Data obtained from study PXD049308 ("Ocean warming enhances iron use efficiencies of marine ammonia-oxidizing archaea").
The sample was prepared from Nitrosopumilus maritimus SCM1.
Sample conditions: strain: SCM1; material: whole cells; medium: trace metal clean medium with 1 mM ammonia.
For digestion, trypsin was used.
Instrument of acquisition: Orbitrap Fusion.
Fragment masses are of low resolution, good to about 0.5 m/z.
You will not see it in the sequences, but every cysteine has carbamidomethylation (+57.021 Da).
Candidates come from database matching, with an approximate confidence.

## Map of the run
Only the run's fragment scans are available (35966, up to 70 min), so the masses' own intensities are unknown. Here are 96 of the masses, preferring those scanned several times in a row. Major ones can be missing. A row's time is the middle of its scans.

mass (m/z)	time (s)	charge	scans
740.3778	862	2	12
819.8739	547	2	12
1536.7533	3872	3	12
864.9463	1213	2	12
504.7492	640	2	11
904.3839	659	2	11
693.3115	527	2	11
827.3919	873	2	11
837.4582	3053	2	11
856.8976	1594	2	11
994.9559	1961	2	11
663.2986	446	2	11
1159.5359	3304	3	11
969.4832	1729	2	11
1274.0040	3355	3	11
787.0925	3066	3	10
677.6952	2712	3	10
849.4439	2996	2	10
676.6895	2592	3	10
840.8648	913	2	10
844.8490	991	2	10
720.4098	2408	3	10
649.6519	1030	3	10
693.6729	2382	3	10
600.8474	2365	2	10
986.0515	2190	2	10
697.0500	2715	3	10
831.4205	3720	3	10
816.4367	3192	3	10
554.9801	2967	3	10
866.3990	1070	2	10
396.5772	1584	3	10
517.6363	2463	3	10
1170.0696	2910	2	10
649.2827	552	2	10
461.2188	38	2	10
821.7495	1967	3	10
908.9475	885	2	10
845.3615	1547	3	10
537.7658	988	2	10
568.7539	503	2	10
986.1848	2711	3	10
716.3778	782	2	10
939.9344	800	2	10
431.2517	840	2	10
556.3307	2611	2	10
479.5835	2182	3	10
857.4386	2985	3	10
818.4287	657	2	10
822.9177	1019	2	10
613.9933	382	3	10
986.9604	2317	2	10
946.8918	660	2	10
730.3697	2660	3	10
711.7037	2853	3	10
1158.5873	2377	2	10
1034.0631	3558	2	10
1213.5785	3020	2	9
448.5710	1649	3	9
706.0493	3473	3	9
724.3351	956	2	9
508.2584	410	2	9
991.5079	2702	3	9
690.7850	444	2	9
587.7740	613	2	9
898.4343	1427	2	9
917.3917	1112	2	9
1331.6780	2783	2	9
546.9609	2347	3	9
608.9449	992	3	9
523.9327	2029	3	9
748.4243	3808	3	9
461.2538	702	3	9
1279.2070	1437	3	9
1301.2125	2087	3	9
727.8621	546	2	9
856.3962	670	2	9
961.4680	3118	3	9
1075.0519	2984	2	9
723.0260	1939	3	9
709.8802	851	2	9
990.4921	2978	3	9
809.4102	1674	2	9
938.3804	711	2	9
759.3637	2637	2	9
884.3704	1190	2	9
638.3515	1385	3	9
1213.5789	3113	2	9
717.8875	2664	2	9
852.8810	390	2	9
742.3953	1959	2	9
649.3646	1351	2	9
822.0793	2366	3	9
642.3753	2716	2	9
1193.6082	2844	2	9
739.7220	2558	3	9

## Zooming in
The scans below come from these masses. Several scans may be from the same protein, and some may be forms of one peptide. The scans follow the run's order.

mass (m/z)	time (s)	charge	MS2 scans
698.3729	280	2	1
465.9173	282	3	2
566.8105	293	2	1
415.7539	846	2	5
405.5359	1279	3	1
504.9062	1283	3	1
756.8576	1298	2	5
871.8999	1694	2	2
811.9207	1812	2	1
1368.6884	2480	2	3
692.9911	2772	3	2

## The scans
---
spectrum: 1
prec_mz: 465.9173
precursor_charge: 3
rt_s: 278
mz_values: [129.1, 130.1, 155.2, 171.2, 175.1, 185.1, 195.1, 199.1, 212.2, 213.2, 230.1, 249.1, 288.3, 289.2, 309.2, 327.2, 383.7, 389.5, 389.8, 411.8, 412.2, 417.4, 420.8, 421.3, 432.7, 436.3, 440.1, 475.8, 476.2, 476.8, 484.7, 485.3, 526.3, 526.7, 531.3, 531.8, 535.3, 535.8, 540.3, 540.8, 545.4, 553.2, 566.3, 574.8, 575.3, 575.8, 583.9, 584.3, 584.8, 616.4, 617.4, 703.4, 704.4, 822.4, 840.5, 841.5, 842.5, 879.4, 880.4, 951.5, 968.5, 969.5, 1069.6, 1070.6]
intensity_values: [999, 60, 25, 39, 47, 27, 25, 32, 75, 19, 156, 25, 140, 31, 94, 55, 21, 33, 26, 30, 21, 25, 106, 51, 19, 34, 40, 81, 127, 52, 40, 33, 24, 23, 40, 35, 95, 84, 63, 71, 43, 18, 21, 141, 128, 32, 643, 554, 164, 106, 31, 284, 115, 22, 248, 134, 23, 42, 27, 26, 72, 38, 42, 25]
Interpretation: TKPTQHSAQELR - confident, 99%
What each peak is: 175.1 y1 | 288.3 y2 | 545.4 y4 | 616.4 y5 | 703.4 y6 | 840.5 y7 | 420.8 y7^2+ | 968.5 y8 | 484.7 y8^2+ | 1069.6 y9 | 535.3 y9^2+ | 583.9 y10^2+ | 230.1 b2 | 327.2 b3 | 822.4 y7-H2O | 475.8 y8-H2O^2+ | 574.8 y10-H2O^2+ | 212.2 b2-H2O | 309.2 b3-H2O | 617.4 y5 M+1 | 704.4 y6 M+1 | 841.5 y7 M+1 | 969.5 y8 M+1 | 1070.6 y9 M+1

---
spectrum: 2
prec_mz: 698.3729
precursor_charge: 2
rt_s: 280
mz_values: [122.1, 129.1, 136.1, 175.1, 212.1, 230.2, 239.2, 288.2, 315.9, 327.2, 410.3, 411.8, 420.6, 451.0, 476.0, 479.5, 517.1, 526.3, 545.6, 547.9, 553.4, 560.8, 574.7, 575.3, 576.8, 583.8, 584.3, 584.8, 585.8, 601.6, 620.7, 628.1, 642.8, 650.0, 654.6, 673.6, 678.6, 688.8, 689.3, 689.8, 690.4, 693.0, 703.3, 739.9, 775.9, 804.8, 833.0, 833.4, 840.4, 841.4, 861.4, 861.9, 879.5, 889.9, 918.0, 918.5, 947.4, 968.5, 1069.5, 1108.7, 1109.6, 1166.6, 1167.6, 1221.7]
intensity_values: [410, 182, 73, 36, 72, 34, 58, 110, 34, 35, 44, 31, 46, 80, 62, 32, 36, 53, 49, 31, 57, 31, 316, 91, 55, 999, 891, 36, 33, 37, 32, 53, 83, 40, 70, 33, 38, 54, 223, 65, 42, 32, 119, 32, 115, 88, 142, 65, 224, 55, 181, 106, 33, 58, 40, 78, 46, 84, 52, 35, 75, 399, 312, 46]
The same neutral mass as scan 1, in a different charge state and at about the same time. Recurring here: scan 1's b3, y1, y2, y6, y7, y8, y9 and y10^2+.
Interpretation: TKPTQHSAQELR - confident, 99%
What each peak is: 175.1 y1 | 288.2 y2 | 703.3 y6 | 840.4 y7 | 968.5 y8 | 1069.5 y9 | 1166.6 y10 | 583.8 y10^2+ | 230.2 b2 | 327.2 b3 | 1221.7 b11 | 574.7 y10-H2O^2+ | 212.1 b2-H2O | 410.3 b4-H2O | 833.4 b8-H2O | 689.3 prec-H2O^2+ | 841.4 y7 M+1 | 1167.6 y10 M+1

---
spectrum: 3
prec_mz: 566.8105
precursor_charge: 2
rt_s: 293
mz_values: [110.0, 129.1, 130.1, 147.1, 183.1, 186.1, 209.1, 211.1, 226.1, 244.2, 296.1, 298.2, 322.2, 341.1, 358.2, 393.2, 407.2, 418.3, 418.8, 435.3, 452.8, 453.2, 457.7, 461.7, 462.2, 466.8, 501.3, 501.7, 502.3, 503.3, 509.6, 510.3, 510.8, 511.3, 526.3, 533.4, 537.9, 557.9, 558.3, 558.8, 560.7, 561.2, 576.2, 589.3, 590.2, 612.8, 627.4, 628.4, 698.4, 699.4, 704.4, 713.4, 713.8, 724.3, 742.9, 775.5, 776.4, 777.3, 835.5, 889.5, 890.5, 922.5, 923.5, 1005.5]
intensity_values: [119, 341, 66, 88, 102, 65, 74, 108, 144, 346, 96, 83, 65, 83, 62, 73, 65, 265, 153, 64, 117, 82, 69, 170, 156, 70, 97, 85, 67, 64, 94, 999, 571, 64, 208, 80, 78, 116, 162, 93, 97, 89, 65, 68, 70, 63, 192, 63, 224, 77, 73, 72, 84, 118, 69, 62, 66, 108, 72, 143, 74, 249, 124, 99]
Interpretation: IPSHATPANPK - confident, 99%
What each peak is: 147.1 y1 | 244.2 y2 | 358.2 y3 | 526.3 y5 | 627.4 y6 | 698.4 y7 | 835.5 y8 | 922.5 y9 | 461.7 y9^2+ | 510.3 y10^2+ | 211.1 b2 | 298.2 b3 | 435.3 b4 | 704.4 b7 | 775.5 b8 | 889.5 b9 | 129.1 y1-H2O | 226.1 y2-H2O | 589.3 b6-H2O | 183.1 a2 | 407.2 a4 | 418.3 y8^2+ or b4-NH3 | 557.9 prec-H2O^2+ | 110.0 immonium H | 628.4 y6 M+1 | 699.4 y7 M+1 | 890.5 b9 M+1 | 923.5 y9 M+1

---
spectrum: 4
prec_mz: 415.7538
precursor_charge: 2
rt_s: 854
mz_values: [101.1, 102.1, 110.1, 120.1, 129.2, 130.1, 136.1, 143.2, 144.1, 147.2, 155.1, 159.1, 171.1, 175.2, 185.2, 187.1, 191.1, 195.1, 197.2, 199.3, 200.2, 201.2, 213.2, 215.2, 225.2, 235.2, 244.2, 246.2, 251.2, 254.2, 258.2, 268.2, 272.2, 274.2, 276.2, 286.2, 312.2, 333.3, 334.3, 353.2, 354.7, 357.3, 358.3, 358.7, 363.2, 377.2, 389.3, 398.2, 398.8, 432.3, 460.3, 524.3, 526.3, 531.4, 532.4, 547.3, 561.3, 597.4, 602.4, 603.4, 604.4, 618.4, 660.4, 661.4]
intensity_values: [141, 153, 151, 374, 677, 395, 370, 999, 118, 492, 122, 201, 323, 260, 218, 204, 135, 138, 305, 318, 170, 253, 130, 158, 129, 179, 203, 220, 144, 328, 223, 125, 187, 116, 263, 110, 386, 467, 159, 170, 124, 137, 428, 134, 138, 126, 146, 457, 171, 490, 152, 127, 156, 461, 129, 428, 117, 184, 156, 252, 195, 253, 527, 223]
Interpretation: EGIVVSVK - fairly confident, 95%
What each peak is: 147.2 y1 | 246.2 y2 | 333.3 y3 | 432.3 y4 | 531.4 y5 | 187.1 b2 | 129.2 y1-H2O | 102.1 a1 | 159.1 a2 | 272.2 a3 | 532.4 y5 M+1

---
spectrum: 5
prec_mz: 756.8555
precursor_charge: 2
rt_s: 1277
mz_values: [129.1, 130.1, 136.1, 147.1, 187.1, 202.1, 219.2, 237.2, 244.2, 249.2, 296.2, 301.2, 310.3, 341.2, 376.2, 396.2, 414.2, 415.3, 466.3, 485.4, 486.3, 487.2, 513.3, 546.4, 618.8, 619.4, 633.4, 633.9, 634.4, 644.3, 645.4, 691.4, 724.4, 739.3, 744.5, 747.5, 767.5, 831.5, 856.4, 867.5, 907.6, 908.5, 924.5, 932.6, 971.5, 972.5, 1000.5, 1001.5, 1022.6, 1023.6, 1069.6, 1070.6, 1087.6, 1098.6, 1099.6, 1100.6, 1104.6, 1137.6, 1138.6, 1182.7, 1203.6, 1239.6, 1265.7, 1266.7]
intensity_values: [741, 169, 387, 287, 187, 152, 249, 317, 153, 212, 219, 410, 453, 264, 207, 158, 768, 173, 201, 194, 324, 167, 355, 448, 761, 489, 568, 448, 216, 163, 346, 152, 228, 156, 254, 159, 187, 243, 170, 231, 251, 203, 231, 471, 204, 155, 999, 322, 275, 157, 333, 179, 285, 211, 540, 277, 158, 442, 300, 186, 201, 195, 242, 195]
Interpretation: FEHVFEEEGVYK - confident, 99%
What each peak is: 147.1 y1 | 310.3 y2 | 466.3 y4 | 724.4 y6 | 1000.5 y8 | 1099.6 y9 | 618.8 y10^2+ | 414.2 b3 | 513.3 b4 | 1104.6 b9 | 1203.6 b10 | 129.1 y1-H2O | 396.2 b3-H2O | 249.2 a2 | 485.4 a4 | 136.1 immonium Y | 415.3 b3 M+1 | 1001.5 y8 M+1 | 1100.6 y9 M+1

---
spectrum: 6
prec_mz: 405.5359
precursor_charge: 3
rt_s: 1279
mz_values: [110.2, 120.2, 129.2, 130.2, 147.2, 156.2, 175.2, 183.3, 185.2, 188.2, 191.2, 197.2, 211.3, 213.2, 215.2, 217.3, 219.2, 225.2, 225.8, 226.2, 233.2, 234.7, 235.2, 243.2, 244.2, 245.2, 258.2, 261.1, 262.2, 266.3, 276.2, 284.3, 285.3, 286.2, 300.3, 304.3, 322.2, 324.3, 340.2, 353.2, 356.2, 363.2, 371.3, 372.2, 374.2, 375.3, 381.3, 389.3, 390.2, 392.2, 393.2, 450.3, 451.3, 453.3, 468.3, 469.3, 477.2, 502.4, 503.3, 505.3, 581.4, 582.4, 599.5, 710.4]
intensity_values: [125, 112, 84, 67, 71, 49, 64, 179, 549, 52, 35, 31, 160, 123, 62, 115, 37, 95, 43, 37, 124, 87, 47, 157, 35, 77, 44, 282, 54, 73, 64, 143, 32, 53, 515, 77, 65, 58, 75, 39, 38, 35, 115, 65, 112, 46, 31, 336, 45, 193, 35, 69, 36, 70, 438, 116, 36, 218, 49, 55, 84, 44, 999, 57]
Interpretation: MEMLEIPSHK - confident, 99%
What each peak is: 147.2 y1 | 284.3 y2 | 371.3 y3 | 468.3 y4 | 234.7 y4^2+ | 581.4 y5 | 710.4 y6 | 261.1 b2 | 392.2 b3 | 505.3 b4 | 129.2 y1-H2O | 266.3 y2-H2O | 353.2 y3-H2O | 450.3 y4-H2O | 243.2 b2-H2O | 233.2 a2 | 374.2 b6^2+ or b3-H2O | 110.2 immonium H | 393.2 b3 M+1 | 469.3 y4 M+1

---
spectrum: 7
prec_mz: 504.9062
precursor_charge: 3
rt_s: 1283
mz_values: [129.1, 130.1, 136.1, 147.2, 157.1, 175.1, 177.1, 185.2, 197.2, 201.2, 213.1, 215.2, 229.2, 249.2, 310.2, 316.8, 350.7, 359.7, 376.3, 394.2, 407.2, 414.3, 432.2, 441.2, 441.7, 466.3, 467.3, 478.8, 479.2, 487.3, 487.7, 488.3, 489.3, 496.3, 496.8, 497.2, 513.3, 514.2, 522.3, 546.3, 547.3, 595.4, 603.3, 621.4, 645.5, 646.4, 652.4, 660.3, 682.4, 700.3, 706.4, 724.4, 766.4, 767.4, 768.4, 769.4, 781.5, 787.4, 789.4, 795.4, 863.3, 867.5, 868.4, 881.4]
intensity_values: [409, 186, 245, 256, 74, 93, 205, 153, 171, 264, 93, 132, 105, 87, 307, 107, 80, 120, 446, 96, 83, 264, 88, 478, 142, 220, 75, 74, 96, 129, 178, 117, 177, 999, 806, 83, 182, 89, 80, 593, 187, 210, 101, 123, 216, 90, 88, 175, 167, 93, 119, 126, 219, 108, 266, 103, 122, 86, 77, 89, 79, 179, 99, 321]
Same neutral mass as scan 5, at another charge and at about the same time. Recurring here: scan 5's b3, b4, y1, y2, y4 and y6.
Interpretation: FEHVFEEEGVYK - confident, 99%
What each peak is: 147.2 y1 | 310.2 y2 | 466.3 y4 | 595.4 y5 | 724.4 y6 | 414.3 b3 | 513.3 b4 | 660.3 b5 | 789.4 b6 | 129.1 y1-H2O | 249.2 a2 | 136.1 immonium Y | 467.3 y4 M+1

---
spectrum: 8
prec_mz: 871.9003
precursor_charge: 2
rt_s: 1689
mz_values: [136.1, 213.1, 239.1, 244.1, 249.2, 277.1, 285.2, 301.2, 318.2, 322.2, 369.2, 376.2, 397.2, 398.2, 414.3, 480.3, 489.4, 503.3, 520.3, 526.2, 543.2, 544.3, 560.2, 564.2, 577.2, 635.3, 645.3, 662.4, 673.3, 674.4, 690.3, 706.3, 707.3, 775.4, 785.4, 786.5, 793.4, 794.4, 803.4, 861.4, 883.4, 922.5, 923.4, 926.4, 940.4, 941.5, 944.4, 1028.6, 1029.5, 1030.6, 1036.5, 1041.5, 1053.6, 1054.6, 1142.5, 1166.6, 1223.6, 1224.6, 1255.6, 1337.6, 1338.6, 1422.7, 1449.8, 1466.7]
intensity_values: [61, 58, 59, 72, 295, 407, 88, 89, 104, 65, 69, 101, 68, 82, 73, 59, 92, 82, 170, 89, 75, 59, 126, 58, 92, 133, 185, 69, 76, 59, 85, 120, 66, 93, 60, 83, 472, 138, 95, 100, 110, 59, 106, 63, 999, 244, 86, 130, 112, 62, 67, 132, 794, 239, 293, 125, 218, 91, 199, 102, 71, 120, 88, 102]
Interpretation: FEENGLIFSADSDNGK - confident, 99%
What each peak is: 318.2 y3 | 635.3 y6 | 706.3 y7 | 793.4 y8 | 397.2 y8^2+ | 940.4 y9 | 1053.6 y10 | 1166.6 y11 | 1337.6 y13 | 1466.7 y14 | 277.1 b2 | 577.2 b5 | 690.3 b6 | 803.4 b7 | 301.2 y3-NH3 | 923.4 y9-NH3 | 1036.5 y10-NH3 | 1449.8 y14-NH3 | 560.2 b5-NH3 | 673.3 b6-NH3 | 785.4 b7-H2O | 786.5 b7-NH3 | 249.2 a2 | 662.4 a6 | 775.4 a7 | 503.3 b4-NH3 or y5-NH3 | 520.3 y5 or b4 | 1223.6 y12 or b11 | 707.3 y7 M+1 | 794.4 y8 M+1 | 941.5 y9 M+1 | 1054.6 y10 M+1 | 1338.6 y13 M+1

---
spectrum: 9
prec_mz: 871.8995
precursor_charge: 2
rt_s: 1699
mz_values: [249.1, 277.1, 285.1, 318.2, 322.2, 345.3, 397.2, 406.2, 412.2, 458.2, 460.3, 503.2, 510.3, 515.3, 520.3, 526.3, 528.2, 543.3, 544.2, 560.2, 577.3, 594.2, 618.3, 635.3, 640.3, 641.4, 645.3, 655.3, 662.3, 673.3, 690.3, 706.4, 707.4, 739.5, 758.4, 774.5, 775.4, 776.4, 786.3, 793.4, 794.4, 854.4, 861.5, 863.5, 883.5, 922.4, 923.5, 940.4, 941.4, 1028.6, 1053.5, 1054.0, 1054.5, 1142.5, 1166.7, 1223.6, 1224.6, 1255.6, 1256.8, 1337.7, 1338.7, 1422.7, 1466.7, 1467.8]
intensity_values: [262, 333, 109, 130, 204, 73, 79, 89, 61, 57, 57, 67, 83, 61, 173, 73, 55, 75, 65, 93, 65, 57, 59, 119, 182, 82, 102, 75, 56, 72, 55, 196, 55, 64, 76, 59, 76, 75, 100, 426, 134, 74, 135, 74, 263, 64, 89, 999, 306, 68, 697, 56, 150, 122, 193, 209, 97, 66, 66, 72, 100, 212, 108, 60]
The same precursor as scan 8 and at about the same time. The peaks in common include that scan's y7, y8, y8^2+, y9, y10, y11, y13 and y14.
Interpretation: FEENGLIFSADSDNGK - confident, 99%
What each peak is: 318.2 y3 | 635.3 y6 | 706.4 y7 | 793.4 y8 | 397.2 y8^2+ | 940.4 y9 | 1053.5 y10 | 1166.7 y11 | 1337.7 y13 | 1466.7 y14 | 277.1 b2 | 406.2 b3 | 577.3 b5 | 690.3 b6 | 618.3 y6-NH3 | 922.4 y9-H2O | 923.5 y9-NH3 | 560.2 b5-NH3 | 673.3 b6-NH3 | 786.3 b7-NH3 | 249.1 a2 | 662.3 a6 | 520.3 y5 or b4 | 1223.6 y12 or b11 | 707.4 y7 M+1 | 794.4 y8 M+1 | 941.4 y9 M+1 | 1467.8 y14 M+1

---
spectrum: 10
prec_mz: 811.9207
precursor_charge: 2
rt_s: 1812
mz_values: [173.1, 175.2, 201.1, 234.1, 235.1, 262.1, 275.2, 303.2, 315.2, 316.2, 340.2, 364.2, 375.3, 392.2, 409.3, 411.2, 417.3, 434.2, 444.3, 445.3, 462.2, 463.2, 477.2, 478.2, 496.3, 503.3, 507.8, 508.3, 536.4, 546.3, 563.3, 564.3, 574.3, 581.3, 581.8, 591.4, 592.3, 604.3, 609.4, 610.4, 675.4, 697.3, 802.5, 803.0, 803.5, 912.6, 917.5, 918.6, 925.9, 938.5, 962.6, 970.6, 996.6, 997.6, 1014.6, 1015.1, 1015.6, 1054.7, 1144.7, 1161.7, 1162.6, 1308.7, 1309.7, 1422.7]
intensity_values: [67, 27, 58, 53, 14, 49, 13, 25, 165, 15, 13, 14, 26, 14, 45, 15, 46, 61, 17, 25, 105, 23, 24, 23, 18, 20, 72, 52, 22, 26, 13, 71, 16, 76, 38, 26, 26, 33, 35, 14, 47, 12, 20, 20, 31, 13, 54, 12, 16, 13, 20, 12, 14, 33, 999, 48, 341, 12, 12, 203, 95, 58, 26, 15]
Interpretation: SLNFFPNQATQTVR - confident, 99%
What each peak is: 175.2 y1 | 375.3 y3 | 503.3 y4 | 604.3 y5 | 675.4 y6 | 917.5 y8 | 1014.6 y9 | 507.8 y9^2+ | 1161.7 y10 | 1308.7 y11 | 201.1 b2 | 315.2 b3 | 462.2 b4 | 609.4 b5 | 996.6 y9-H2O | 997.6 y9-NH3 | 444.3 b4-H2O | 445.3 b4-NH3 | 591.4 b5-H2O | 592.3 b5-NH3 | 802.5 b7-H2O | 173.1 a2 | 434.2 a4 | 463.2 b4 M+1 | 610.4 b5 M+1 | 918.6 y8 M+1 | 1162.6 y10 M+1 | 1309.7 y11 M+1

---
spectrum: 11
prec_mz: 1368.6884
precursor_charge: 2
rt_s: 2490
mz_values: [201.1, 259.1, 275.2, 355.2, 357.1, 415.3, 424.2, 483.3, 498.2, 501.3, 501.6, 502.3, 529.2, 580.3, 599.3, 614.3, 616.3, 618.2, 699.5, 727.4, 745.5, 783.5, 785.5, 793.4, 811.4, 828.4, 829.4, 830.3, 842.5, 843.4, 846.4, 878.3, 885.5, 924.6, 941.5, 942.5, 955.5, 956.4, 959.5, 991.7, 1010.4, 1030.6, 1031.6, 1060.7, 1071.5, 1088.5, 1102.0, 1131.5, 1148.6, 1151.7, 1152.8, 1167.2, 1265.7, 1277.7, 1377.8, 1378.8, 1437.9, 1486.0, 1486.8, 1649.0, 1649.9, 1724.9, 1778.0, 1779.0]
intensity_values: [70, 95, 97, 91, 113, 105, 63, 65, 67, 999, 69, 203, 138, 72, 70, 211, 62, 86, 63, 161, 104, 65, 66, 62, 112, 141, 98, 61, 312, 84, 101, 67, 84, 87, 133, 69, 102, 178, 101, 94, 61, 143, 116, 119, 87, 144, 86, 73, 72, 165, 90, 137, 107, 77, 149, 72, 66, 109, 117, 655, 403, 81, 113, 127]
Interpretation: LDDANSTEIEPNTANPIVDLLPEQK - confident, 99%
What each peak is: 275.2 y2 | 501.3 y4 | 614.3 y5 | 727.4 y6 | 842.5 y7 | 941.5 y8 | 1151.7 y10 | 1265.7 y11 | 1437.9 y13 | 1649.0 y15 | 1778.0 y16 | 1010.4 y18^2+ | 415.3 b4 | 529.2 b5 | 616.3 b6 | 846.4 b8 | 959.5 b9 | 1088.5 b10 | 483.3 y4-H2O | 599.3 b6-NH3 | 699.5 b7-H2O | 828.4 b8-H2O | 1071.5 b10-NH3 | 201.1 a2 | 843.4 y7 M+1 | 1152.8 y10 M+1 | 1649.9 y15 M+1 | 1779.0 y16 M+1

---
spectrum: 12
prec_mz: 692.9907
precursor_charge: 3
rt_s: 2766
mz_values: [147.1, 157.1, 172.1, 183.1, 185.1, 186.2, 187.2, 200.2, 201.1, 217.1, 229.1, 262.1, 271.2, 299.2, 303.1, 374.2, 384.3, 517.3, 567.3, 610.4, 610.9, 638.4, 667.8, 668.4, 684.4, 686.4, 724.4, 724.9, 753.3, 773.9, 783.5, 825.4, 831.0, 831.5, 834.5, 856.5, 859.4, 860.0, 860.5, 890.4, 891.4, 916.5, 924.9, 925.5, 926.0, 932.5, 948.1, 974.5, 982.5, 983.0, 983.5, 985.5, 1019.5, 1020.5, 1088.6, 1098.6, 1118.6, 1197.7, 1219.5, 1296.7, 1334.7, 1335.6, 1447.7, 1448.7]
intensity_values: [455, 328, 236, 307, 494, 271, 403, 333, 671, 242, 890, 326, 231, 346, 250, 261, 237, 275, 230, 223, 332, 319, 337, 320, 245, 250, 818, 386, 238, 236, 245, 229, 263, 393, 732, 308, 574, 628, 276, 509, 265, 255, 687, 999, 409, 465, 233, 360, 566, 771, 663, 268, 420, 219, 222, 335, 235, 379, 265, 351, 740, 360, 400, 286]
Interpretation: IDMGNVIDTVEHDVNYDK - confident, 99%
What each peak is: 147.1 y1 | 262.1 y2 | 638.4 y5 | 753.3 y6 | 890.4 y7 | 1019.5 y8 | 1118.6 y9 | 1219.5 y10 | 610.4 y10^2+ | 1334.7 y11 | 667.8 y11^2+ | 1447.7 y12 | 724.4 y12^2+ | 773.9 y13^2+ | 831.0 y14^2+ | 859.4 y15^2+ | 924.9 y16^2+ | 982.5 y17^2+ | 229.1 b2 | 201.1 a2 | 891.4 y7 M+1 | 1020.5 y8 M+1 | 1335.6 y11 M+1 | 1448.7 y12 M+1

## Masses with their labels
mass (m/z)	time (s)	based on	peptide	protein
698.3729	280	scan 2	TKPTQHSAQELR	pyrG
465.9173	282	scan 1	TKPTQHSAQELR	pyrG
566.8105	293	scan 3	IPSHATPANPK	RNA methyltransferase protein (A9A5J5)
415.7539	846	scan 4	EGIVVSVK	RNA methyltransferase protein (A9A5J5)
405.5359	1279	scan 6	MEMLEIPSHK	pyrG
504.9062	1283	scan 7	FEHVFEEEGVYK	Blue (Type 1) copper domain protein (A9A2G4)
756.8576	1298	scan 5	FEHVFEEEGVYK	Blue (Type 1) copper domain protein (A9A2G4)
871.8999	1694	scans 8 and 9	FEENGLIFSADSDNGK	pyrG
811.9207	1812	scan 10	SLNFFPNQATQTVR	RNA methyltransferase protein (A9A5J5)
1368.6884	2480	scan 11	LDDANSTEIEPNTANPIVDLLPEQK	pyrG
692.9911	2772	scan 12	IDMGNVIDTVEHDVNYDK	Methionyl-tRNA formyltransferase-like protein (A9A1R3)

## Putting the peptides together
- Scans 1, 2, 6, 8, 9 and 11: 4 peptides of CTP synthase (pyrG, A9A2A4). These scans cover residues 190-201, 400-424, 475-490 and 492-501 of its 533 residues.
- Scans 3, 4 and 10: 3 peptides of RNA methyltransferase protein (Nmar_0810, A9A5J5). These scans cover residues 90-100, 109-116 and 239-252 of its 270 residues.